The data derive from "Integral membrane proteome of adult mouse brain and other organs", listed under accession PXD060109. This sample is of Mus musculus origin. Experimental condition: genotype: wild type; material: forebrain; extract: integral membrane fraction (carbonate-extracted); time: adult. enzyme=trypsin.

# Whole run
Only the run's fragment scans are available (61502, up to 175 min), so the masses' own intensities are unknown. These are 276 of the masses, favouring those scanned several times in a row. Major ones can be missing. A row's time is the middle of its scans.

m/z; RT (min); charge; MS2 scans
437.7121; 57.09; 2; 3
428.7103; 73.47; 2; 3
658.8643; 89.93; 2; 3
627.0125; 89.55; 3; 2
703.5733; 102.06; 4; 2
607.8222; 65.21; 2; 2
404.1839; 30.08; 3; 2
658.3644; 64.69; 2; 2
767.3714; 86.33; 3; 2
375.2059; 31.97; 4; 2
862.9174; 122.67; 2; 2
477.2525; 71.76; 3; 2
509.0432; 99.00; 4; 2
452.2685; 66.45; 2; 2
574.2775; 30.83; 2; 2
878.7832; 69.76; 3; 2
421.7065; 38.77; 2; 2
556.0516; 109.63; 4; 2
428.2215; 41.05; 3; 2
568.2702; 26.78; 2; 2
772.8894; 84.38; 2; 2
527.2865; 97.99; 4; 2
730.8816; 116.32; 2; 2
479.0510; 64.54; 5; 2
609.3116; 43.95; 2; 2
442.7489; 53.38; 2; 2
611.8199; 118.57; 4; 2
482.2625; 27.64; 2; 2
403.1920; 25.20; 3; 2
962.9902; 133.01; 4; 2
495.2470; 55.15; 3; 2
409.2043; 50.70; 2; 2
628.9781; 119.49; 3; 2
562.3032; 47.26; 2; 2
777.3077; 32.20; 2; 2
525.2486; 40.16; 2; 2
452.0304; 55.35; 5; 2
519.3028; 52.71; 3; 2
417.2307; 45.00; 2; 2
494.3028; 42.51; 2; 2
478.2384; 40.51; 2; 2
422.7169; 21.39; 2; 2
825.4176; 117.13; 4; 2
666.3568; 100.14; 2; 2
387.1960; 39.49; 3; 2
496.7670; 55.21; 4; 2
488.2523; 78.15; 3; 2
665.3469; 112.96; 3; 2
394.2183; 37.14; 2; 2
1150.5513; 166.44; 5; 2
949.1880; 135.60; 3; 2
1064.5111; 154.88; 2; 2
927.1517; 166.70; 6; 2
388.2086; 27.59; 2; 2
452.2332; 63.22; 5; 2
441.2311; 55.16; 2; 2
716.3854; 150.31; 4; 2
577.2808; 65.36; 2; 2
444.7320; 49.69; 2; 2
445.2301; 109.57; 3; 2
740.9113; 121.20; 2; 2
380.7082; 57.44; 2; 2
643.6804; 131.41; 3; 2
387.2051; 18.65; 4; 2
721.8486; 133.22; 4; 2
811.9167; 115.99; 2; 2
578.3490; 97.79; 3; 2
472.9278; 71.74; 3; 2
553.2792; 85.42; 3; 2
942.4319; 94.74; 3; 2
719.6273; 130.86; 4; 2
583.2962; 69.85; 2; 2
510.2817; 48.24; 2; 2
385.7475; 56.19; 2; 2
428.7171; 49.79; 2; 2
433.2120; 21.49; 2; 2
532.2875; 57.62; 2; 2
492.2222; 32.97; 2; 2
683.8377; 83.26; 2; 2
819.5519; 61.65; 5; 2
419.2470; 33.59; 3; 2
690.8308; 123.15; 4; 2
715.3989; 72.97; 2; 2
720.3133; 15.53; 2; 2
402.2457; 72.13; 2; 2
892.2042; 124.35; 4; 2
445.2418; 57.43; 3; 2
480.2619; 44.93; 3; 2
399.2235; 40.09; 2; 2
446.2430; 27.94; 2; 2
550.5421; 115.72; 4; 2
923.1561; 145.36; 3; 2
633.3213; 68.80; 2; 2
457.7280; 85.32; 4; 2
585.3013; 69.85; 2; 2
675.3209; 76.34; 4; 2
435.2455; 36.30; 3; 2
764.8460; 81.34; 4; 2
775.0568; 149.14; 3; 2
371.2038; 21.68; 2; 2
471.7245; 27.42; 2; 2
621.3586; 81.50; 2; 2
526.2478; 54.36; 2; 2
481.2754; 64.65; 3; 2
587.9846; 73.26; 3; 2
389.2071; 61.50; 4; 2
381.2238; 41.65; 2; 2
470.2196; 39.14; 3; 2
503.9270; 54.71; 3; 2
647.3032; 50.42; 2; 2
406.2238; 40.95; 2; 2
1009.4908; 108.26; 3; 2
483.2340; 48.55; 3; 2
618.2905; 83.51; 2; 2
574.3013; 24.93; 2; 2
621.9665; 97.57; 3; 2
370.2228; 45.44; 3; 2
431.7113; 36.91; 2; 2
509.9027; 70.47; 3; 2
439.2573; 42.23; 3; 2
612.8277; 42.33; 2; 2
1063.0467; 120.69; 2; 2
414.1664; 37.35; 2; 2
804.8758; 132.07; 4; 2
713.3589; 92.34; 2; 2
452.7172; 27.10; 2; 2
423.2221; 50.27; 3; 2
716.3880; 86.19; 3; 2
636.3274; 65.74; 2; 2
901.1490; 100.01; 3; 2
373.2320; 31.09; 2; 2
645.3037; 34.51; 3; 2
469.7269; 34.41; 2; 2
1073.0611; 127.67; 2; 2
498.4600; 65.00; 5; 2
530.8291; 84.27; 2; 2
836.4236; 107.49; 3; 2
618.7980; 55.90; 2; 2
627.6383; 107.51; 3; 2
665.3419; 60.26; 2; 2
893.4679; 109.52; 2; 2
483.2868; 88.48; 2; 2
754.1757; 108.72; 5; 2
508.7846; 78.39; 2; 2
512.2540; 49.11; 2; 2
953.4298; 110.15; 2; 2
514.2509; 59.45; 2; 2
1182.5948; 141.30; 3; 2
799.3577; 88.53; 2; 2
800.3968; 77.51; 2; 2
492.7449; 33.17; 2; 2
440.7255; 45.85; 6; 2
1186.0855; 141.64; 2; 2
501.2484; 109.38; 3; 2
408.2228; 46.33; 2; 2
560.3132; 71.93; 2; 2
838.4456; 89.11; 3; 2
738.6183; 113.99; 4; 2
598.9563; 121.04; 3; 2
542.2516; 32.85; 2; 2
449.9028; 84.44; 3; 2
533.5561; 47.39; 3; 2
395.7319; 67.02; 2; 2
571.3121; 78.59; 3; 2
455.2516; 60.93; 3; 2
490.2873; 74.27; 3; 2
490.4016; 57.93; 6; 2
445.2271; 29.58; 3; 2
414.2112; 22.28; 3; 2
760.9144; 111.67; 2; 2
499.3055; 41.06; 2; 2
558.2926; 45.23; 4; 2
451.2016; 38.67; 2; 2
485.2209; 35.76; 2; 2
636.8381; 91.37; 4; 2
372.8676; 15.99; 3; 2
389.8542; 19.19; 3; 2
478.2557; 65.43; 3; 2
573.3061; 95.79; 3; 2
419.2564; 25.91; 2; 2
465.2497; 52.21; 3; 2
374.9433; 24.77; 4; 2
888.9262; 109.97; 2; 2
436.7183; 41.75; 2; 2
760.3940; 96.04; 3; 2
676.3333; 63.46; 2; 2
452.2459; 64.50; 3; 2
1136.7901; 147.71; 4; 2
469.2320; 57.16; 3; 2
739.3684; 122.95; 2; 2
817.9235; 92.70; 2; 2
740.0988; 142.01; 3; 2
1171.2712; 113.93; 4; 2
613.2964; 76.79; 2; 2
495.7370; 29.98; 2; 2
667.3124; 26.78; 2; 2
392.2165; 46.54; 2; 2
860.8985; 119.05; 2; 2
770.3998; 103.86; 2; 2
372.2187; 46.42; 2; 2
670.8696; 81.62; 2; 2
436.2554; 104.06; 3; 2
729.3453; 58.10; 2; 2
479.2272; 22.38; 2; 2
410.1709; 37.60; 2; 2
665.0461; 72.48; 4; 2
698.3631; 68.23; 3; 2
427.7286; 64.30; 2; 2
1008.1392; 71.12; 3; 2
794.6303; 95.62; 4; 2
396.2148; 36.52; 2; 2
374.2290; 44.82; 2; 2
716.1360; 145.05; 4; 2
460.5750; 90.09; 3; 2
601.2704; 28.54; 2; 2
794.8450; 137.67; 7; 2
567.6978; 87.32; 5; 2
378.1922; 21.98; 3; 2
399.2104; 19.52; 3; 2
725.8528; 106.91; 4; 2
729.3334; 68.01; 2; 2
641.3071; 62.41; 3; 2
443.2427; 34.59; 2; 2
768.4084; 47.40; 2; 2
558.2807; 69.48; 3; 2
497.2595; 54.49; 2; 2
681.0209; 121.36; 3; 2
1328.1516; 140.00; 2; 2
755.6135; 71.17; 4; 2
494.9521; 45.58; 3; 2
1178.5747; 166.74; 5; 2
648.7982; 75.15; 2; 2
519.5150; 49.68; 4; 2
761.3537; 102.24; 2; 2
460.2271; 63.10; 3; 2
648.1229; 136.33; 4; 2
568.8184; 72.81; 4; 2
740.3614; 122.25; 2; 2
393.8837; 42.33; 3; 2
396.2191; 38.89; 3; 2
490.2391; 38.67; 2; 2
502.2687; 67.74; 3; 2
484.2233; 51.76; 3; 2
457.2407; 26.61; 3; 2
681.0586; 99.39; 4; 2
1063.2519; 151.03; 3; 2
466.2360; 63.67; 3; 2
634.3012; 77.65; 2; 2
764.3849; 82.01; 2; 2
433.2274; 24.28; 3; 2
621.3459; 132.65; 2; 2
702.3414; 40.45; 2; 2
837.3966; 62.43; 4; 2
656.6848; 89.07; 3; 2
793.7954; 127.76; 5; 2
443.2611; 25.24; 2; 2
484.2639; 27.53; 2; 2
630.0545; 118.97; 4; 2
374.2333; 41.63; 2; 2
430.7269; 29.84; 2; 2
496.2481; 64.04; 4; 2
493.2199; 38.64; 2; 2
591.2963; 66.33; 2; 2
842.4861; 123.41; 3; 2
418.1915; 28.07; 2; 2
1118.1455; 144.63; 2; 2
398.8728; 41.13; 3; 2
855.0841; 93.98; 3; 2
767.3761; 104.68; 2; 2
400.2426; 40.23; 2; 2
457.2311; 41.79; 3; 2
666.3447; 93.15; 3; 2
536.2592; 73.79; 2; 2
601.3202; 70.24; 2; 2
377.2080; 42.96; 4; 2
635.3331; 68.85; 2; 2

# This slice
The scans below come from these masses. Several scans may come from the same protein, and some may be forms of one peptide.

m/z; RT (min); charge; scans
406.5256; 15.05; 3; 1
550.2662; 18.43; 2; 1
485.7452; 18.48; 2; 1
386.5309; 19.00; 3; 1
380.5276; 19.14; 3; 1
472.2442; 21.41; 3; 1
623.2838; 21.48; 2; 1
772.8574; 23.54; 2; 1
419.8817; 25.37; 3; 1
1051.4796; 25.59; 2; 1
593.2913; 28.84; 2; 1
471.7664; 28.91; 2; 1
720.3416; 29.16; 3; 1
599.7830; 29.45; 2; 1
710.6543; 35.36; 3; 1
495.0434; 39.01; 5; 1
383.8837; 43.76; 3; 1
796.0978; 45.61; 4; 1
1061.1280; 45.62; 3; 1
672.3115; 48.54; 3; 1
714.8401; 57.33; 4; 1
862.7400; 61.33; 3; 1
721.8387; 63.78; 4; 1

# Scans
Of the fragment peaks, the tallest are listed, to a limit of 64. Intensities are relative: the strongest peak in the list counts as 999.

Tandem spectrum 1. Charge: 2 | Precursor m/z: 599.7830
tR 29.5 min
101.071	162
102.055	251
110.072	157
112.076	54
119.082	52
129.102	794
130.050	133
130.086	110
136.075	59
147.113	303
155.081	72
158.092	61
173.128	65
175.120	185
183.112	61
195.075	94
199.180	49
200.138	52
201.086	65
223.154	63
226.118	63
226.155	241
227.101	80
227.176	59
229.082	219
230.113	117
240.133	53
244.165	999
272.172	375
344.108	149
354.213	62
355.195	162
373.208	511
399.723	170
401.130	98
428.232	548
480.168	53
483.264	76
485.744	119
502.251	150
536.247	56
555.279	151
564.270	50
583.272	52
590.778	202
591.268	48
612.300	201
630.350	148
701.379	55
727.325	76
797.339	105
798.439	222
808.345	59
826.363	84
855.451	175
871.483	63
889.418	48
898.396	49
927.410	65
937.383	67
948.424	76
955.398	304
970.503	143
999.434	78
Interpreted peaks: y1 +K 147.113, y2 +P 244.165, y3 +E 373.208, y4 +E 502.251, y5 +K 630.350, y6 +A 701.379, y7 +P 798.439, y7²⁺ 399.723, y8 +G 855.451, y8²⁺ 428.232, y9²⁺ +D 485.744, b2 +(+27.99)-AE 229.082, b3 +D 344.108, b4 +G 401.130, b8 826.363, b9 +E 955.398, y1-H2O 129.102, y1-NH3 130.086, y2-H2O 226.155, y3-H2O 355.195, b5-H2O 480.168, b8-H2O 808.345, b9-H2O 937.383, a2 201.086, a9 927.410, prec-H2O²⁺ 590.778, prec-NH3²⁺ 591.268, int. GP 155.081, int. AK 200.138, int. GPA 226.118, int. EP 227.101, int. GPAK 354.213, int. PAKEE 555.279, imm E 102.055
Peptide: (+27.99)-AEDGPAKEEPK (confidence 0.85)

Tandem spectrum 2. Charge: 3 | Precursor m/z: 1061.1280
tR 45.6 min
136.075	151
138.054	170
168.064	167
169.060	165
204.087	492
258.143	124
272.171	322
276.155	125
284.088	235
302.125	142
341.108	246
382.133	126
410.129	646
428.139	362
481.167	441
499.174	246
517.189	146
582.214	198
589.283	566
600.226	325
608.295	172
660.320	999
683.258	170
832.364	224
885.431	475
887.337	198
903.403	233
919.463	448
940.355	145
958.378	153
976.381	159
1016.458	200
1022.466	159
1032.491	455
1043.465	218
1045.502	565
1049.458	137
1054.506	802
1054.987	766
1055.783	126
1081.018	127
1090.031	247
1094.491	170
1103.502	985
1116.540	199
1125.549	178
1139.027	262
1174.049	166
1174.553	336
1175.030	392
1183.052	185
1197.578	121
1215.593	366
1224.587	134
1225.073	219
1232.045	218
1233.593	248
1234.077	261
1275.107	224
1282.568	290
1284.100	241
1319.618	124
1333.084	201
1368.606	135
Interpreted peaks: y2 +EK 276.155, y5 +PSE 589.283, y6 +A 660.320, y8 +GD 832.364, y9 +A 903.403, y12 +PSK 1215.593, y12²⁺ 608.295, y17²⁺ 885.431, y20²⁺ +ATS(+79.97) 1054.987, y21²⁺ +P 1103.502, y22²⁺ +A 1139.027, y23²⁺ +A 1174.553, y24²⁺ +D 1232.045, y25²⁺ +T 1282.568, y26²⁺ +T 1333.084, y27²⁺ +A 1368.606, b6 517.189, b11 976.381, y2-H2O 258.143, y12-H2O 1197.578, y21-H3PO4²⁺ 1054.506, y21-H2O²⁺ 1094.491, y22-H3PO4²⁺ 1090.031, y23-H3PO4²⁺ 1125.549, y24-H3PO4²⁺ 1183.052, y25-H3PO4²⁺ 1233.593, y26-H3PO4²⁺ 1284.100, y27-H3PO4²⁺ 1319.618, b2-H2O 169.060, b3-H2O 284.088, b4-H2O 341.108, b5-H2O 428.139, b6-H2O 499.174, b7-H2O 600.226, b10-H2O 887.337, b11-H2O 958.378
Peptide: EGDGSATTDAAPATS(+79.97)PKAEEPSKAGDAPSEEK (confidence 0.80); else EGDGSATTDAAPAT(+79.97)SPKAEEPSKAGDAPSEEK (confidence 0.05)

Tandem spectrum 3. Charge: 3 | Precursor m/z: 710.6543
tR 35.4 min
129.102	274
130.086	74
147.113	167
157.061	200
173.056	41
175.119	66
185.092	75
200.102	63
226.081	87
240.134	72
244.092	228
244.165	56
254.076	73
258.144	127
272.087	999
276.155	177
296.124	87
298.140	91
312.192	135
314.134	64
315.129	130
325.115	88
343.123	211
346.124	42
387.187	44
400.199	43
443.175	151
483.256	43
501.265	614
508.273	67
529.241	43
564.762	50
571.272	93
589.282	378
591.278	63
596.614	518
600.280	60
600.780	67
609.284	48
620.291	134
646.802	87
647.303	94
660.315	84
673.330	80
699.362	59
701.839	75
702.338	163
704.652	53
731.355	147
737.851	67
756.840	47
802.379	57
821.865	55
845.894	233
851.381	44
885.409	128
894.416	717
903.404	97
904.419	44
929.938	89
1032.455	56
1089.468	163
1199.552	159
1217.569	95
Interpreted peaks: y1 +K 147.113, y2 +E 276.155, y5 +PSE 589.282, y6 +A 660.315, y7 +A 731.355, y9 +GD 903.404, y10 +E 1032.455, y11 +G 1089.468, y12 +K 1217.569, y12²⁺ 609.284, y13²⁺ +K 673.330, y14²⁺ +E 737.851, y15²⁺ +E 802.379, y16²⁺ +S 845.894, y17²⁺ +P 894.416, y18²⁺ +A 929.938, y18³⁺ 620.291, b2 +(+27.99)-AG 157.061, b3 +D 272.087, b4 +A 343.123, y1-H2O 129.102, y1-NH3 130.086, y2-H2O 258.144, y3-H2O 387.187, y5-H2O 571.272, y9-H2O 885.409, y12-H2O 1199.552, y12-H2O²⁺ 600.280, y12-NH3²⁺ 600.780, b3-H2O 254.076, b4-H2O 325.115, a3 244.092, a4 315.129, prec-H2O³⁺ 704.652, int. GD 173.056, int. PS 185.092, int. AAP 240.134, int. PSE-H2O 296.124, int. PSE 314.134, int. SEE 346.124, int. PSEE 443.175, int. PSEEKK 699.362
Peptide: (+27.99)-AGDAPSEEKKGEGDAAPSEEK (confidence 0.85)

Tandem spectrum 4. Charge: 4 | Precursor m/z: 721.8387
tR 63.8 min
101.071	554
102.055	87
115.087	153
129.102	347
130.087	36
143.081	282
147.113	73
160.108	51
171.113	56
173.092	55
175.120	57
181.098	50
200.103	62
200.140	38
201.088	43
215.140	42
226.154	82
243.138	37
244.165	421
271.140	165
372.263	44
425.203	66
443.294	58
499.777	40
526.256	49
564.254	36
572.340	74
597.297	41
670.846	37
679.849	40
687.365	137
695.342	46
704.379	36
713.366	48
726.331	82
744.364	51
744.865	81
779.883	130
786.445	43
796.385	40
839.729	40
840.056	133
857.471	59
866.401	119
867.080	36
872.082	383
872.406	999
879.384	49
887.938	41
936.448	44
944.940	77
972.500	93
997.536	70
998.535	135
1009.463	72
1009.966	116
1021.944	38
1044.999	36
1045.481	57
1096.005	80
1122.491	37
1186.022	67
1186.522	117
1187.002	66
Interpreted peaks: y1 +K 147.113, y2 +P 244.165, y3 +K 372.263, y4 +A 443.294, y5 +E 572.340, y6 +D 687.365, y7 +V 786.445, y8 +A 857.471, y9 +D 972.500, y12²⁺ +EEK 679.849, y13²⁺ +E 744.364, y14²⁺ +A 779.883, y17²⁺ +S(+27.99)SQ 944.940, y18²⁺ +E 1009.463, y23³⁺ 839.729, y24³⁺ +P 872.082, b2 +AA 143.081, b3 +Q 271.140, b7 695.342, b8 +T 796.385, y1-H2O 129.102, y1-NH3 130.087, y2-H2O 226.154, y12-H2O²⁺ 670.846, a2 115.087, int. PPTE 425.203, imm Q 101.071, imm E 102.055, y13²⁺ M+1 744.865, y18²⁺ M+1 1009.966
Peptide: AAQPPTETAES(+27.99)SQAEEEKDAVDEAKPK (confidence 0.45); else AAQPPTETAESS(+27.99)QAEEEKDAVDEAKPK (confidence 0.45)

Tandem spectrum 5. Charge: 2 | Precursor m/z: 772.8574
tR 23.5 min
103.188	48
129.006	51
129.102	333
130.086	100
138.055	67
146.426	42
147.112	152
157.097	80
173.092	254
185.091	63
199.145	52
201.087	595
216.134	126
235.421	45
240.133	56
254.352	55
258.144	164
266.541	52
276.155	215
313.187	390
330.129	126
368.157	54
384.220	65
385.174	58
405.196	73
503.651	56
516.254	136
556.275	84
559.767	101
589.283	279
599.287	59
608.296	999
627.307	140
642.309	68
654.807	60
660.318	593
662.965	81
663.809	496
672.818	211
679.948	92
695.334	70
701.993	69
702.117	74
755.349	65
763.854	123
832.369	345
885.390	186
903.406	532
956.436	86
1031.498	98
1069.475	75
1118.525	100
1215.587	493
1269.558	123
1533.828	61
Interpreted peaks: y1 +K 147.112, y2 +E 276.155, y3 +E 405.196, y5 +PS 589.283, y6 +A 660.318, y8 +GD 832.369, y9 +A 903.406, y10 +K 1031.498, y10²⁺ 516.254, y11 +S 1118.525, y11²⁺ 559.767, y12 +P 1215.587, y12²⁺ 608.296, y13²⁺ +E 672.818, b2 +AE 201.087, b3 +E 330.129, b6 +PSK 642.309, b9 +AGD 885.390, b10 +A 956.436, b13 +PSE 1269.558, y1-H2O 129.102, y1-NH3 130.086, y2-H2O 258.144, y12-H2O²⁺ 599.287, y13-H2O²⁺ 663.809, b7-H2O 695.334, a2 173.092, prec-H2O²⁺ 763.854, int. PS-CO 157.097, int. PS 185.091, int. SK 216.134, int. PSK 313.187, int. APSE 385.174, int. PSKAGD 556.275
Peptide: AEEPSKAGDAPSEEK (confidence 0.99)

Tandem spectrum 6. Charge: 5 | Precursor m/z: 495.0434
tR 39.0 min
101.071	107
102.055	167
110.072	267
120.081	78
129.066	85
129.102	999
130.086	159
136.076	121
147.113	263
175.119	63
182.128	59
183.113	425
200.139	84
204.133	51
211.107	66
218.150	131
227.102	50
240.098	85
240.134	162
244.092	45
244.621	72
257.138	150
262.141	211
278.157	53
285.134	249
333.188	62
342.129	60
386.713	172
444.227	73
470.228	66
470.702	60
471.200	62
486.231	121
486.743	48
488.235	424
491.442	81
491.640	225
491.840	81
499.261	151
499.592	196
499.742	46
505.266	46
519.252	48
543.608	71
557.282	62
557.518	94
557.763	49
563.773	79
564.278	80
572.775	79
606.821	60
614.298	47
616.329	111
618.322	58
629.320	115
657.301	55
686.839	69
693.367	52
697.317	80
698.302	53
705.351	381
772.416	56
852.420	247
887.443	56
Interpreted peaks: y1 +K 147.113, y2 +D 262.141, y4 +PE 488.235, y4²⁺ 244.621, y5 +K 616.329, y7 +GV 772.416, y7²⁺ 386.713, y8 +D 887.443, y8²⁺ 444.227, y10²⁺ +EQ 572.775, y11²⁺ +I 629.320, y12²⁺ +K 693.367, y13³⁺ +Q 505.266, y14³⁺ +D 543.608, b12³⁺ 486.231, y1-H2O 129.102, y1-NH3 130.086, y4-H2O 470.228, y9-NH3²⁺ 499.742, y10-H2O²⁺ 563.773, b2-NH3 211.107, b6-NH3 697.317, b8-H2O²⁺ 470.702, a1 101.071, a2 200.139, prec-H2O⁵⁺ 491.442, prec-NH3⁵⁺ 491.640, int. PED 342.129, imm E 102.055, b8-H2O²⁺ M+1 471.200, prec-NH3⁵⁺ M+1 491.840, y10-H2O²⁺ M+1 564.278
Peptide: QVEKNDEDQKIEQDGVKPEDK (confidence 0.99)

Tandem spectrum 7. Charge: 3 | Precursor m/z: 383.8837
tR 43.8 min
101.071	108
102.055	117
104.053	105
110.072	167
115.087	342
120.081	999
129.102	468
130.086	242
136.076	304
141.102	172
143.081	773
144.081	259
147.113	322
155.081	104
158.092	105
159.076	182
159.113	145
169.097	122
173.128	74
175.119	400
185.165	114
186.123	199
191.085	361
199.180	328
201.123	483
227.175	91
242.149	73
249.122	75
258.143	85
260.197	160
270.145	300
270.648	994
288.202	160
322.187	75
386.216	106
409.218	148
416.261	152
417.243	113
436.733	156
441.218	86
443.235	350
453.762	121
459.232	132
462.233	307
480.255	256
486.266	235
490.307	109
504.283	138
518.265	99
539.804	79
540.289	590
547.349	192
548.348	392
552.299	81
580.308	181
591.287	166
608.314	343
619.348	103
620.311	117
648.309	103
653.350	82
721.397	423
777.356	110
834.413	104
Interpreted peaks: y1 +R 175.119, y2 +F 322.187, y3 +S 409.218, y4 +A 480.255, y5 +Q 608.314, y6 +I 721.397, y7²⁺ +K(+57.02) 453.762, y8²⁺ +T 504.283, y9²⁺ +A 539.804, b2 +AA 143.081, y1-NH3 158.092, y5-NH3 591.287, a2 115.087, imm Q 101.071, imm F 120.081
Peptide: AATK(+57.02)IQASFR (confidence 0.90)

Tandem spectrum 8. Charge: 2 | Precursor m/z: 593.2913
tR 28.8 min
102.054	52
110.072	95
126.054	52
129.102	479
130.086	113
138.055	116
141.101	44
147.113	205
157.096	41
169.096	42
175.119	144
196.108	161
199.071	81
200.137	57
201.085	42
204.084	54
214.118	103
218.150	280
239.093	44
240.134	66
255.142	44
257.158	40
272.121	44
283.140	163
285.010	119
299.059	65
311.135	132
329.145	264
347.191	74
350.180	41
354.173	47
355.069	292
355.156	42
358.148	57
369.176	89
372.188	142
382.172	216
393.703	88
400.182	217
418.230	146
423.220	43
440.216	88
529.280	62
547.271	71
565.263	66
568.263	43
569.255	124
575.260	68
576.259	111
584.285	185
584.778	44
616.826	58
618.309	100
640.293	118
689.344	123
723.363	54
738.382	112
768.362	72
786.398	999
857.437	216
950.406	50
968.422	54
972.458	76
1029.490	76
Interpreted peaks: y1 +K 147.113, y2 +A 218.150, y3 +E 347.191, y4 +A 418.230, y5 +E 547.271, y6 +A 618.309, y7 +A 689.344, y8 +P 786.398, y8²⁺ 393.703, y9 +A 857.437, y10 +D 972.458, y11 +G 1029.490, b1 +(+27.99)-K 157.096, b2 +G 214.118, b3 +D 329.145, b4 +A 400.182, b10 968.422, y1-NH3 130.086, y2-H2O 200.137, b2-H2O 196.108, b3-H2O 311.135, b4-H2O 382.172, a1 129.102, a4 372.188, prec-H2O²⁺ 584.285, prec-NH3²⁺ 584.778, int. AP-CO 141.101, int. AP 169.096, int. AE 201.085, int. APA 240.134, int. AAE 272.121, int. PAAE 369.176, int. PAAEA 440.216, int. PAAEAE 569.255, imm E 102.054
Peptide: (+27.99)-KGDAPAAEAEAK (confidence 0.90)

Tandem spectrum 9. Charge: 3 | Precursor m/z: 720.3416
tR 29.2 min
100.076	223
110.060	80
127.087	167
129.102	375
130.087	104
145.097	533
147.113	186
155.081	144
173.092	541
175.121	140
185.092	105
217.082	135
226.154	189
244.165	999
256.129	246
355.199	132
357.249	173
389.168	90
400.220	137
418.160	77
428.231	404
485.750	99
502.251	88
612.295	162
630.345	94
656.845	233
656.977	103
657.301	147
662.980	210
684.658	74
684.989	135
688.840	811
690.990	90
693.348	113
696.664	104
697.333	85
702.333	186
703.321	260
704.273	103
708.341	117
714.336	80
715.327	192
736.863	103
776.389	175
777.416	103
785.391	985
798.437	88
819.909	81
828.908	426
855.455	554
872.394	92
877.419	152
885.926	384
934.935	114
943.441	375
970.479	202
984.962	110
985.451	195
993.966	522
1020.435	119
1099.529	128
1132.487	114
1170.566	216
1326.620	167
Against scan 1, this peptide measures about 960.45 Da heavier. Shared peaks include scan 1's y1, y2, y4, y5, y7, y8, y8²⁺ and y9²⁺.
Interpreted peaks: y1 +K 147.113, y2 +P 244.165, y4 +EE 502.251, y5 +K 630.345, y7 +PA 798.437, y8 +G 855.455, y8²⁺ 428.231, y9 +D 970.479, y9²⁺ 485.750, y10 +E 1099.529, y11 +A 1170.566, y13²⁺ +SK 693.348, y14²⁺ +S 736.863, y15²⁺ +P 785.391, y16²⁺ +S 828.908, y17²⁺ +N 885.926, y18²⁺ +D 943.441, y19²⁺ +T 993.966, y19³⁺ 662.980, y20³⁺ +T 696.664, b2 +AT 173.092, b4 +TD 389.168, y1-H2O 129.102, y1-NH3 130.087, y2-H2O 226.154, y3-H2O 355.199, y15-H2O²⁺ 776.389, y16-H2O²⁺ 819.909, y17-NH3²⁺ 877.419, y18-NH3²⁺ 934.935, y19-H2O²⁺ 984.962, y19-NH3²⁺ 985.451, b2-H2O 155.081, b3-H2O 256.129, a2 145.097, prec-H2O³⁺ 714.336, int. SP 185.092, int. TD 217.082, int. PSSK 400.220, int. TDNS 418.160
Peptide: ATTDNSPSSKAEDGPAKEEPK (confidence 0.99)

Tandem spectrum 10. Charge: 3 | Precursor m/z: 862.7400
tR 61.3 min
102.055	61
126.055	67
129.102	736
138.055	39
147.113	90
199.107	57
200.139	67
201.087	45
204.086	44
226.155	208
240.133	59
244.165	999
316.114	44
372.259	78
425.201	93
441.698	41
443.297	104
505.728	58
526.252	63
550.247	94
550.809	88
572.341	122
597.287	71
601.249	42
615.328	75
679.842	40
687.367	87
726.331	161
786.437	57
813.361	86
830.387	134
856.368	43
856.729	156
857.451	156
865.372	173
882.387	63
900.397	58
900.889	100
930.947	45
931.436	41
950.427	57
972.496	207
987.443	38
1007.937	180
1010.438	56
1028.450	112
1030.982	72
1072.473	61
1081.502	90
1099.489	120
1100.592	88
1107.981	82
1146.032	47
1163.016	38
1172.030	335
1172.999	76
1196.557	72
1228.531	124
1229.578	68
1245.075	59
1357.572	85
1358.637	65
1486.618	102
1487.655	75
Interpreted peaks: y1 +K 147.113, y2 +P 244.165, y3 +K 372.259, y4 +A 443.297, y5 +E 572.341, y6 +D 687.367, y7 +V 786.437, y9 +DA 972.496, y10 +K 1100.592, y11²⁺ +E 615.328, y12²⁺ +E 679.842, y17²⁺ 930.947, y19²⁺ +AE 1030.982, y20²⁺ +T 1081.502, y21²⁺ +E 1146.032, y22²⁺ +T 1196.557, y23²⁺ +P 1245.075, y23³⁺ 830.387, b4 425.201, b5 +T 526.252, b6 +A 597.287, b7 +E 726.331, b8 +S 813.361, b9 +S 900.397, b10 +Q 1028.450, b11 +A 1099.489, b12 +E 1228.531, b13 +E 1357.572, b14 +E 1486.618, b16²⁺ +KD 865.372, b17²⁺ +A 900.889, b18²⁺ +V 950.427, b19²⁺ +D 1007.937, b20²⁺ +E 1072.473, b21²⁺ +A 1107.981, b22²⁺ +K 1172.030, y1-H2O 129.102, y2-H2O 226.155, b9-H2O 882.387, b10-H2O 1010.438, b16-H2O²⁺ 856.368, b22-H2O²⁺ 1163.016, prec-H2O³⁺ 856.729, int. PT 199.107, int. AK 200.139, int. AE 201.087, int. DEA 316.114, imm E 102.055
Peptide: PPTETAESSQAEEEKDAVDEAKPK (confidence 0.99)

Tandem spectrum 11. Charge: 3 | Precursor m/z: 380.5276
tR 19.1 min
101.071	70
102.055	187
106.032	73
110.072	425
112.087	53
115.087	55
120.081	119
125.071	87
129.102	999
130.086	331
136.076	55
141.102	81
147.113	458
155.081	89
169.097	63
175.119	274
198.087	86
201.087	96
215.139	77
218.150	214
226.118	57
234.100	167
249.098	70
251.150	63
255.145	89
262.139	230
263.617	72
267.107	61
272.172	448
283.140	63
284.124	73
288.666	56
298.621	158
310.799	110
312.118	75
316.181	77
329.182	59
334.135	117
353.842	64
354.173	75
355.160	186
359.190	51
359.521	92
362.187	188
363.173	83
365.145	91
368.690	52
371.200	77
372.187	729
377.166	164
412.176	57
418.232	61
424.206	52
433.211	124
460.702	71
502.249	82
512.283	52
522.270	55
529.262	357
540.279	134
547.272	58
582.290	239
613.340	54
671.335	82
Against scan 8, this peptide measures about 46.01 Da lighter. The peaks in common include that scan's y1, y2 and y4.
Interpreted peaks: y1 +K 147.113, y2 +A 218.150, y4 +AE 418.232, y5 +E(-18.01) 529.262, y7 +AA 671.335, b4 372.187, b6 +PA 540.279, y1-H2O 129.102, y1-NH3 130.086, y3-H2O 329.182, y6-H2O 582.290, b2-NH3 169.097, b3-H2O 283.140, b3-NH3 284.124, b4-H2O 354.173, b4-NH3 355.160, b5-H2O²⁺ 226.118, b6-H2O 522.270, a6 512.283, int. E(-18.01)AE 312.118, imm E 102.055
Peptide: KGDAPAAE(-18.01)AEAK (confidence 0.70); else KGDAPAAEAE(-18.01)AK (confidence 0.10)

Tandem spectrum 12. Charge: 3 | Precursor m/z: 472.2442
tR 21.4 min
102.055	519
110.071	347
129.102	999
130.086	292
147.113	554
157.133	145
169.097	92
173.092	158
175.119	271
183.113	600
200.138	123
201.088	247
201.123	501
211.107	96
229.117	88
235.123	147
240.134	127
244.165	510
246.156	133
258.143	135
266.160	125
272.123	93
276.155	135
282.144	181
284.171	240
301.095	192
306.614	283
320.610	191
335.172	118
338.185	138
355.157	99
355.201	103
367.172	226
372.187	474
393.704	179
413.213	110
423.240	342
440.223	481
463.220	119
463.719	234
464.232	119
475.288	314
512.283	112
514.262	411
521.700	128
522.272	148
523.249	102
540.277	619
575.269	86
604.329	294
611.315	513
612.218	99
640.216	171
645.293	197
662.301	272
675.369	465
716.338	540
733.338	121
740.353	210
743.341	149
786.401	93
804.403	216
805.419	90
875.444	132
Interpreted peaks: y1 +K 147.113, y2 +E 276.155, y4 +AK 475.288, y5 +E 604.329, y6 +A 675.369, y6²⁺ 338.185, y7 +E 804.403, y8 +A 875.444, y10²⁺ +PA 522.272, b4 372.187, b5²⁺ +P 235.123, b6 +A 540.277, b7 +A 611.315, b8 +E 740.353, y1-H2O 129.102, y1-NH3 130.086, y2-H2O 258.143, y7-H2O 786.401, y7-H2O²⁺ 393.704, b2-NH3 169.097, b4-NH3 355.157, b6-NH3 523.249, a6 512.283, int. APA 240.134, int. AAE 272.123, imm E 102.055
Peptide: KGDAPAAEAEAKEK (confidence 0.99)

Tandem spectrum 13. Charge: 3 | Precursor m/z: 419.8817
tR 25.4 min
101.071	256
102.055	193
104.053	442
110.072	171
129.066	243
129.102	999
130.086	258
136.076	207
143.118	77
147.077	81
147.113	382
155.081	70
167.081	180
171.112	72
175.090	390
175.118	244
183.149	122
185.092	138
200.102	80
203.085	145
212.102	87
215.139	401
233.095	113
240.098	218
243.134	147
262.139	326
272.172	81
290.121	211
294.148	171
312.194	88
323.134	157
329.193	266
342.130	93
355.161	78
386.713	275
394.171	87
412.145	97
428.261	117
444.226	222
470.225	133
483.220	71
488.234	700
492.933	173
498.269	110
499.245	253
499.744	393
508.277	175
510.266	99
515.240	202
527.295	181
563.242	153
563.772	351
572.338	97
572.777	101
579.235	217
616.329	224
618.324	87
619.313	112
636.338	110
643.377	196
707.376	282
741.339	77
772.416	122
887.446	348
Relative to scan 6, the neutral mass is about 1213.56 Da lighter. Recurring here: that scan's y2, y4, y5, y7, y7²⁺, y8, y8²⁺ and y10²⁺.
Interpreted peaks: y1 +K 147.113, y2 +D 262.139, y4 +PE 488.234, y5 +K 616.329, y7 +GV 772.416, y7²⁺ 386.713, y8 +D 887.446, y8²⁺ 444.226, y10²⁺ +EQ 572.777, b2 +IE 243.134, y1-H2O 129.102, y1-NH3 130.086, y4-H2O 470.225, y9-H2O²⁺ 499.245, y9-NH3²⁺ 499.744, y10-H2O²⁺ 563.772, a2 215.139, int. PED 342.130, imm Q 101.071, imm E 102.055
Peptide: IEQDGVKPEDK (confidence 0.99)

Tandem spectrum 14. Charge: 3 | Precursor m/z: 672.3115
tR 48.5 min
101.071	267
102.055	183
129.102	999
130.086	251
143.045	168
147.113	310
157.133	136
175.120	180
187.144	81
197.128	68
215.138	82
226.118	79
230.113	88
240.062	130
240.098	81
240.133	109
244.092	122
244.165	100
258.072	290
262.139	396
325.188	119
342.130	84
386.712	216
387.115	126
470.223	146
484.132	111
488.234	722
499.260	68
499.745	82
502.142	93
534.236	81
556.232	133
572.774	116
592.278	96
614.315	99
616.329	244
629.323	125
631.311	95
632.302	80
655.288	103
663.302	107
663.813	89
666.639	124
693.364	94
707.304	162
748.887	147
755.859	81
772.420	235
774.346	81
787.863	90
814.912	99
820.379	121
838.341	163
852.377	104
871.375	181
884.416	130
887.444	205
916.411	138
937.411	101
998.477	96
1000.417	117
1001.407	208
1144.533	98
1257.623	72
Against scan 6, this peptide measures about 456.27 Da lighter. Shared peaks include scan 6's y4, y5, y7, y7²⁺, y8, y10²⁺, y11²⁺ and y12²⁺.
Interpreted peaks: y1 +K 147.113, y2 +D 262.139, y4 +PE 488.234, y5 +K 616.329, y7 +GV 772.420, y7²⁺ 386.712, y8 +D 887.444, y10 +EQ 1144.533, y10²⁺ 572.774, y11 +I 1257.623, y11²⁺ 629.323, y12²⁺ +K 693.364, y14²⁺ +DQ 814.912, b1 +(+27.99)-N 143.045, b2 +D 258.072, b3 +E 387.115, b4 +D 502.142, b7 +QKI 871.375, b8 +E 1000.417, y1-H2O 129.102, y1-NH3 130.086, y4-H2O 470.223, y9-NH3 998.477, y9-NH3²⁺ 499.745, y13-NH3²⁺ 748.887, b2-H2O 240.062, b4-H2O 484.132, b9-NH3²⁺ 556.232, prec-NH3³⁺ 666.639, int. DQ 244.092, int. PED 342.130, imm Q 101.071, imm E 102.055
Peptide: (+27.99)-NDEDQKIEQDGVKPEDK (confidence 0.90)

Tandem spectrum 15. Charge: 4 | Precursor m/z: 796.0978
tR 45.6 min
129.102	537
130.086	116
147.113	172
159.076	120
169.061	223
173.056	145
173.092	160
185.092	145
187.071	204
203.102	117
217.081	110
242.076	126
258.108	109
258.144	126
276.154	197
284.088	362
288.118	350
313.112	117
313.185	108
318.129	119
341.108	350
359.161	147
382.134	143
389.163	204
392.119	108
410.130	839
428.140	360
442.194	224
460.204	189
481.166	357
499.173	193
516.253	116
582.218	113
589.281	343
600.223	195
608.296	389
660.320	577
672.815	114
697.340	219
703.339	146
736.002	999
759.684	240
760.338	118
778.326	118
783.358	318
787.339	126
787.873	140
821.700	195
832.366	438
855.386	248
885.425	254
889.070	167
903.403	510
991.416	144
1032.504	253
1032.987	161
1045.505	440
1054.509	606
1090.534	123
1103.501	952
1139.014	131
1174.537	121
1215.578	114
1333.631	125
Against scan 5, this peptide measures about 1636.66 Da heavier. Recurring here: scan 5's y5, y6, y8, y9, y10²⁺, y12, y12²⁺ and y13²⁺.
Interpreted peaks: y1 +K 147.113, y2 +E 276.154, y3²⁺ +E 203.102, y5 +PS 589.281, y6 +A 660.320, y8 +GD 832.366, y9 +A 903.403, y10²⁺ +K 516.253, y12 +PS 1215.578, y12²⁺ 608.296, y13²⁺ +E 672.815, y17²⁺ 885.425, y21²⁺ 1103.501, y21³⁺ 736.002, y22²⁺ +A 1139.014, y22³⁺ 759.684, y23²⁺ +A 1174.537, y23³⁺ 783.358, y24³⁺ +D 821.700, y25³⁺ +T 855.386, y26³⁺ +T 889.070, b2 +EG 187.071, b23³⁺ 760.338, y1-H2O 129.102, y1-NH3 130.086, y2-H2O 258.144, y21-H3PO4²⁺ 1054.509, b2-H2O 169.061, b3-H2O 284.088, b4-H2O 341.108, b5-H2O 428.140, b6-H2O 499.173, b7-H2O 600.223, a2 159.076, int. GD 173.056, int. AT 173.092, int. PS 185.092, int. TD 217.081, int. DAA 258.108, int. TDA 288.118, int. PSK 313.185, int. TTD 318.129, int. ATTD 389.163
Peptide: EGDGSATTDAAPATS(+79.97)PKAEEPSKAGDAPSEEK (confidence 0.90); else EGDGSATTDAAPAT(+79.97)SPKAEEPSKAGDAPSEEK (confidence 0.05)

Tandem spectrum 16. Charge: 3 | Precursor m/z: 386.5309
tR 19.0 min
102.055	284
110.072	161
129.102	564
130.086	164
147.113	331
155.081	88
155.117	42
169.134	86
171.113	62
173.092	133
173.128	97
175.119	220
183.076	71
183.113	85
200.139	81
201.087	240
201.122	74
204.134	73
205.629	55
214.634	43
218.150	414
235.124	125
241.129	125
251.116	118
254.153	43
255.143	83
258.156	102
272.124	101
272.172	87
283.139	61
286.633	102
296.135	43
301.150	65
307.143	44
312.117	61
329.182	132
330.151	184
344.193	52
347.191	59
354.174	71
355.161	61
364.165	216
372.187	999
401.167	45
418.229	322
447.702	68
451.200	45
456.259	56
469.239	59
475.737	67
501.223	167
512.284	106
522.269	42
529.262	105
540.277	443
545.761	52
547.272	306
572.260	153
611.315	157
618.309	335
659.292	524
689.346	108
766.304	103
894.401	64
Relative to scan 8, the neutral mass is about 28.00 Da lighter. The peaks in common include that scan's y1, y2, y3, y4, y5, y6 and y7. Shifted by that mass: scan 8's b3 to 301.150, b4 to 372.187.
Interpreted peaks: y1 +K 147.113, y2 +A 218.150, y3 +E 347.191, y4 +A 418.229, y5 +E 547.272, y6 +A 618.309, y7 +A 689.346, b3 +KGD 301.150, b4 +A 372.187, b5 +P 469.239, b5²⁺ 235.124, b6 +A 540.277, b7 +A 611.315, y1-H2O 129.102, y1-NH3 130.086, y2-H2O 200.139, y2-NH3 201.122, y3-H2O 329.182, y5-H2O 529.262, b3-H2O 283.139, b4-H2O 354.174, b4-NH3 355.161, b6-H2O 522.269, a4 344.193, a6 512.284, int. AE-CO 173.092, int. AE-H2O 183.076, int. AE 201.087, int. AAE 272.124, int. AEAE 401.167, imm E 102.055
Peptide: KGDAPAAEAEAK (confidence 0.99)
Further peaks fit a co-eluting peptide: TRPTPVKGEESC(+57.02)GK, charge 4, m/z 387.20; its peaks: y2 204.134, b2 258.156, y3 364.165, b4 456.259, y7 766.304, y8 894.401

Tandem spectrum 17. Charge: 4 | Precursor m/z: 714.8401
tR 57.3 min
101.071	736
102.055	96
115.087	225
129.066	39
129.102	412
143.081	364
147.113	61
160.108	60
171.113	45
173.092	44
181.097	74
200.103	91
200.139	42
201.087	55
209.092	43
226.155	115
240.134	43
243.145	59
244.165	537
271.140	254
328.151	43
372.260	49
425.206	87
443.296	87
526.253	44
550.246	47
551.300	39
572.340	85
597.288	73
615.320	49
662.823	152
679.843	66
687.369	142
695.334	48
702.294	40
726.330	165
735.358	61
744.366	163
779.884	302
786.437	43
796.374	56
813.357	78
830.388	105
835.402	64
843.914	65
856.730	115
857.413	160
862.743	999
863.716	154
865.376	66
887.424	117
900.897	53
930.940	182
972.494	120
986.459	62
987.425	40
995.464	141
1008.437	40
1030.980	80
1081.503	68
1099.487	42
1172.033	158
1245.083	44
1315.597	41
Against scan 10, this peptide measures about 270.13 Da heavier. The peaks in common include scan 10's y9, y11²⁺, y12²⁺, y17²⁺, y19²⁺, y20²⁺, y23²⁺ and y23³⁺. Moved by the same mass: scan 10's b4 to 695.334 (b7 here), b5 to 796.374 (b8 here).
Interpreted peaks: y1 +K 147.113, y2 +P 244.165, y3 +K 372.260, y4 +A 443.296, y5 +E 572.340, y6 +D 687.369, y7 +V 786.437, y9 +DA 972.494, y11²⁺ +EK 615.320, y12²⁺ +E 679.843, y13²⁺ +E 744.366, y14²⁺ +A 779.884, y15²⁺ +Q 843.914, y16²⁺ +S 887.424, y17²⁺ +S 930.940, y18²⁺ +E 995.464, y19²⁺ +A 1030.980, y20²⁺ +T 1081.503, y23²⁺ +PTE 1245.083, y23³⁺ 830.388, y24³⁺ +P 862.743, b2 +AA 143.081, b3 +Q 271.140, b7 695.334, b8 +T 796.374, y1-H2O 129.102, y2-H2O 226.155, y13-H2O²⁺ 735.358, y15-NH3²⁺ 835.402, y18-H2O²⁺ 986.459, a2 115.087, a3 243.145, int. AV 171.113, int. TA 173.092, int. AQ 200.103, int. AK 200.139, int. AE 201.087, int. PTE 328.151, int. PPTE 425.206, int. PPTET 526.253, int. PPTETA 597.288, imm Q 101.071, imm E 102.055
Peptide: AAQPPTETAESSQAEEEKDAVDEAKPK (confidence 0.99)

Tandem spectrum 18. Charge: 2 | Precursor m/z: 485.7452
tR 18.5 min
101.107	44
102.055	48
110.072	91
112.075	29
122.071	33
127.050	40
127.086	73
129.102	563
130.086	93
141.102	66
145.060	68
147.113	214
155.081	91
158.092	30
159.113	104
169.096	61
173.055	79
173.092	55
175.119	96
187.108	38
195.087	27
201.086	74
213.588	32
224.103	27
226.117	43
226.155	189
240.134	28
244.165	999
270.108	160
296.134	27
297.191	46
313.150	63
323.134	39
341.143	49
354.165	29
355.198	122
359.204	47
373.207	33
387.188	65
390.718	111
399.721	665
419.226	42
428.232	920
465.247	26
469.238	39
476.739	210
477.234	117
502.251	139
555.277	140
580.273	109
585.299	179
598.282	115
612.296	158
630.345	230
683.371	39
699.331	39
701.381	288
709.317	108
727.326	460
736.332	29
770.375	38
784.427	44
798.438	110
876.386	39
Relative to scan 9, the neutral mass is about 1188.53 Da lighter. Shared peaks include scan 9's y1, y2, y4, y5, y7 and y8²⁺.
Interpreted peaks: y1 +K 147.113, y2 +P 244.165, y3 +E 373.207, y4 +E 502.251, y5 +K 630.345, y6 +A 701.381, y7 +P 798.438, y7²⁺ 399.721, y8²⁺ +G 428.232, b2 +DG 173.055, b3 +P 270.108, b4 +A 341.143, b5 +K 469.238, b6 +E 598.282, b7 +E 727.326, y1-H2O 129.102, y1-NH3 130.086, y2-H2O 226.155, y3-H2O 355.198, y6-H2O 683.371, y7-H2O²⁺ 390.718, y8-H2O²⁺ 419.226, b4-H2O 323.134, b5-H2O²⁺ 226.117, b6-H2O 580.273, b7-H2O 709.317, a2 145.060, a4 313.150, a7 699.331, prec-H2O²⁺ 476.739, prec-NH3²⁺ 477.234, int. GP-CO 127.086, int. PA-CO 141.102, int. GP 155.081, int. PA 169.096, int. PAK 297.191, int. KEE 387.188, int. PAKEE 555.277, imm K 101.107, imm E 102.055
Peptide: DGPAKEEPK (confidence 0.99)

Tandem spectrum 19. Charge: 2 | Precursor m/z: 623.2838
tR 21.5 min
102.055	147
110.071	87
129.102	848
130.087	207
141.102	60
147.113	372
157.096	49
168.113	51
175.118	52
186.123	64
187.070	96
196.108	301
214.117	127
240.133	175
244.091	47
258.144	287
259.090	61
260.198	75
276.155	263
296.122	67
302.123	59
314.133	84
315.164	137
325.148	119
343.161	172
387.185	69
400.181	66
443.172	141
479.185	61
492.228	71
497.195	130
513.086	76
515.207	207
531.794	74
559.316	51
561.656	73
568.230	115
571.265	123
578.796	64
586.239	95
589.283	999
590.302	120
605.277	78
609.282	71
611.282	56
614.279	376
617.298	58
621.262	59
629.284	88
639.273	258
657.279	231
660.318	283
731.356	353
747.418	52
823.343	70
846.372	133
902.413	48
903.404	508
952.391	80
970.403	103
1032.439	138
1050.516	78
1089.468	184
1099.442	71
Compared with scan 3, this peptide measures about 884.39 Da lighter. Shared peaks include that scan's y1, y2, y5, y6, y7, y9, y10 and y11.
Interpreted peaks: y1 +K 147.113, y2 +E 276.155, y4 +SE 492.228, y5 +P 589.283, y6 +A 660.318, y7 +A 731.356, y8 +D 846.372, y9 +G 903.404, y10 +E 1032.439, y11 +G 1089.468, b1 +(+27.99)-K 157.096, b2 +G 214.117, b3 +E 343.161, b4 +G 400.181, b5 +D 515.207, b6 +A 586.239, b7 +A 657.279, b10 +PSE 970.403, b11 +E 1099.442, y1-NH3 130.087, y2-H2O 258.144, y3-H2O 387.185, y5-H2O 571.265, b2-H2O 196.108, b3-H2O 325.148, b5-H2O 497.195, b6-H2O 568.230, b7-H2O 639.273, b9-H2O 823.343, b10-H2O 952.391, a1 129.102, a2 186.123, a3 315.164, a7 629.284, prec-H2O²⁺ 614.279, int. GE 187.070, int. AAP 240.133, int. GEG 244.091, int. EE 259.090, int. PSE-H2O 296.122, int. PSE 314.133, int. PSEE 443.172, imm E 102.055
Peptide: (+27.99)-KGEGDAAPSEEK (confidence 0.90)

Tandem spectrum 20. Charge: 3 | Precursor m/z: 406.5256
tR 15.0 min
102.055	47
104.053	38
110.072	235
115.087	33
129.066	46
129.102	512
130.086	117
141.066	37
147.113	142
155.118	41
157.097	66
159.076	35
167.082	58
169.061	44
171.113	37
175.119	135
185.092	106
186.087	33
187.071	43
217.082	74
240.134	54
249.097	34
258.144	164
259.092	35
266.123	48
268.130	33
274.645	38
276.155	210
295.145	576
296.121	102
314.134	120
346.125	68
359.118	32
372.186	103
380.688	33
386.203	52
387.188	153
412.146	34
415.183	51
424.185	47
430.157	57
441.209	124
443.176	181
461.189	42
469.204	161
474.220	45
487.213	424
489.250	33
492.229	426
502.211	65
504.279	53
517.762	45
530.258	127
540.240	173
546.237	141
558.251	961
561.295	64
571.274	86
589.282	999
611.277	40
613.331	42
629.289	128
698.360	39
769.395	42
Relative to scan 19, the neutral mass is about 28.00 Da lighter. Recurring here: scan 19's y1, y2, y4 and y5. Moved by the same mass: scan 19's b4 to 372.186, b5 to 487.213, b6 to 558.251, b7 to 629.289.
Interpreted peaks: y1 +K 147.113, y2 +E 276.155, y4 +SE 492.229, y5 +P 589.282, y5²⁺ 295.145, b4 372.186, b5 +D 487.213, b6 +A 558.251, b7 +A 629.289, y1-H2O 129.102, y1-NH3 130.086, y2-H2O 258.144, y3-H2O 387.188, y4-H2O 474.220, y5-H2O 571.274, y8-NH3²⁺ 415.183, b5-H2O 469.204, b6-H2O 540.240, b7-H2O 611.277, a6 530.258, int. PS-CO 157.097, int. GE-CO 159.076, int. PS-H2O 167.082, int. GE-H2O 169.061, int. PS 185.092, int. GE 187.071, int. SE 217.082, int. AAP 240.134, int. EE 259.092, int. PSE-H2O 296.121, int. PSE 314.134, int. SEE 346.125, int. GEGD 359.118, int. PSEE 443.176, imm E 102.055
Peptide: KGEGDAAPSEEK (confidence 0.99)

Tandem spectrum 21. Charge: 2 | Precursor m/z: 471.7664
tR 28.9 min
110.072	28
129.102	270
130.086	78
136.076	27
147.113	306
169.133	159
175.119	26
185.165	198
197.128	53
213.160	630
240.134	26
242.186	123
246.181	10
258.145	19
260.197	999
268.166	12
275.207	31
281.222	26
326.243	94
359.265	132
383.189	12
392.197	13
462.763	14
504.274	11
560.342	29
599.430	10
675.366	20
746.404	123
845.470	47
Interpreted peaks: y1 +K 147.113, y2 +K 275.207, y5 +GVE 560.342, y6 +D 675.366, y7 +A 746.404, y8 +V 845.470, b2 +PV 197.128, b3 +A 268.166, b4 +D 383.189, y1-H2O 129.102, y1-NH3 130.086, a2 169.133, prec-H2O²⁺ 462.763
Peptide: PVADGVEKK (confidence 0.99)

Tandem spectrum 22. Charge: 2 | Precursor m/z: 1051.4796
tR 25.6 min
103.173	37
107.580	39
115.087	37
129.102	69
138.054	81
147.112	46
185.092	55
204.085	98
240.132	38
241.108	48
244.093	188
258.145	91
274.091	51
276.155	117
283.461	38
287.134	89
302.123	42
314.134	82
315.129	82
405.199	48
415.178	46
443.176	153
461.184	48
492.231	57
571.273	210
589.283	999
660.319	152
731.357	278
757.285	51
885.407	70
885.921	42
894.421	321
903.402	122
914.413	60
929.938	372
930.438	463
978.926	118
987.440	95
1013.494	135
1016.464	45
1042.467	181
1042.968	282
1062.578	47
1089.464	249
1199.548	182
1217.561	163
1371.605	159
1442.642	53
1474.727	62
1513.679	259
Against scan 3, the neutral mass is about 28.00 Da lighter. Recurring here: scan 3's y5, y6, y7, y9, y11, y12, y17²⁺ and y18²⁺. Moved by the same mass: scan 3's b3 to 244.093, b4 to 315.129.
Interpreted peaks: y1 +K 147.112, y2 +E 276.155, y3 +E 405.199, y4 +S 492.231, y5 +P 589.283, y6 +A 660.319, y7 +A 731.357, y9 +GD 903.402, y11 +GE 1089.464, y12 +K 1217.561, y17²⁺ 894.421, y18²⁺ +A 929.938, y19²⁺ +D 987.440, b3 +AGD 244.093, b4 +A 315.129, b9 885.407, b10 +K 1013.494, b12 +GE 1199.548, b14 +GD 1371.605, b15 +A 1442.642, b16 +A 1513.679, y1-H2O 129.102, y2-H2O 258.145, y5-H2O 571.273, y19-NH3²⁺ 978.926, a4 287.134, prec-H2O²⁺ 1042.467, prec-NH3²⁺ 1042.968, int. PS 185.092, int. AAP 240.132, int. PSE 314.134, int. PSEE 443.176, y18²⁺ M+1 930.438
Peptide: AGDAPSEEKKGEGDAAPSEEK (confidence 0.99)

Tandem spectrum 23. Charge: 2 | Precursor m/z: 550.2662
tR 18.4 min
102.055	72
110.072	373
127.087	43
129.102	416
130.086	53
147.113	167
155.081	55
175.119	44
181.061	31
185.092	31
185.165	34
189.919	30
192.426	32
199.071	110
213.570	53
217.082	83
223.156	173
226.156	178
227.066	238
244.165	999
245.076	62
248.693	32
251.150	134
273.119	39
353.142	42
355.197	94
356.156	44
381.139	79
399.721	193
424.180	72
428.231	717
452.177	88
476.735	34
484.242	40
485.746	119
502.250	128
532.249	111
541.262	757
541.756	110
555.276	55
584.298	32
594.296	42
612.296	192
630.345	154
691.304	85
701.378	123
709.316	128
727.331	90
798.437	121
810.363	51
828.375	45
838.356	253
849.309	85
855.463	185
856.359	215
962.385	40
Relative to scan 18, the neutral mass is about 129.04 Da heavier. The peaks in common include that scan's y1, y2, y4, y5, y6, y7, y7²⁺ and y8²⁺. Moved by the same mass: that scan's b6 to 727.331 (b7 here), b7 to 856.359 (b8 here).
Interpreted peaks: y1 +K 147.113, y2 +P 244.165, y4 +EE 502.250, y5 +K 630.345, y6 +A 701.378, y7 +P 798.437, y7²⁺ 399.721, y8 +G 855.463, y8²⁺ 428.231, y9²⁺ +D 485.746, b2 +ED 245.076, b7 727.331, b8 +E 856.359, y1-H2O 129.102, y1-NH3 130.086, y2-H2O 226.156, y3-H2O 355.197, y4-H2O 484.242, y9-H2O²⁺ 476.735, b2-H2O 227.066, b4-H2O 381.139, b5-H2O 452.177, b7-H2O 709.316, b8-H2O 838.356, a1 102.055, a2 217.082, a8 828.375, prec-H2O²⁺ 541.262, prec-NH3²⁺ 541.756, int. GP-CO 127.087, int. GP 155.081, int. PAKEE 555.276
Peptide: EDGPAKEEPK (confidence 0.99)

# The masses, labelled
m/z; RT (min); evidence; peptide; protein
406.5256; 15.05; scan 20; KGEGDAAPSEEK; Gap43
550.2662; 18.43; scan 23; EDGPAKEEPK; Gap43
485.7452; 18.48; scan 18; DGPAKEEPK; Gap43
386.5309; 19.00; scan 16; KGDAPAAEAEAK; Gap43
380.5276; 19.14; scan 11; KGDAPAAE(-18.01)AEAK (site uncertain); Gap43
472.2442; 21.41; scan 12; KGDAPAAEAEAKEK; Gap43
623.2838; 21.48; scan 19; (+27.99)-KGEGDAAPSEEK; Gap43
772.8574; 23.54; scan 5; AEEPSKAGDAPSEEK; Gap43
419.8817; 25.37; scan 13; IEQDGVKPEDK; Gap43
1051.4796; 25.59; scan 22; AGDAPSEEKKGEGDAAPSEEK; Gap43
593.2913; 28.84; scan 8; (+27.99)-KGDAPAAEAEAK; Gap43
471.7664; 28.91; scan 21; PVADGVEKK; Gap43
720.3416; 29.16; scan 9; ATTDNSPSSKAEDGPAKEEPK; Gap43
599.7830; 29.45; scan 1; (+27.99)-AEDGPAKEEPK; Gap43
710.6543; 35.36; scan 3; (+27.99)-AGDAPSEEKKGEGDAAPSEEK; Gap43
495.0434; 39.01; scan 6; QVEKNDEDQKIEQDGVKPEDK; Gap43
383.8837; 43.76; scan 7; AATK(+57.02)IQASFR; Gap43
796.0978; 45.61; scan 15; EGDGSATTDAAPATS(+79.97)PKAEEPSKAGDAPSEEK (site uncertain); Gap43
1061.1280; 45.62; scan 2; EGDGSATTDAAPATS(+79.97)PKAEEPSKAGDAPSEEK (site uncertain); Gap43
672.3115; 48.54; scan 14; (+27.99)-NDEDQKIEQDGVKPEDK; Gap43
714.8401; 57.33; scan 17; AAQPPTETAESSQAEEEKDAVDEAKPK; Gap43
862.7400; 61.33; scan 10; PPTETAESSQAEEEKDAVDEAKPK; Gap43
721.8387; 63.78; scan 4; AAQPPTETAES(+27.99)SQAEEEKDAVDEAKPK (site uncertain); Gap43

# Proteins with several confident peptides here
- Scans 1, 2, 3, 4, 5, 6, 7, 8, 9, 10, 11, 12, 13, 14, 15, 16, 17, 18, 19, 20, 21, 22 and 23: 17 peptides of Neuromodulin (Gap43, P06837). These scans cover residues 10-30, 34-43, 56-69, 73-125, 137-157 and 182-208 of its 227 residues.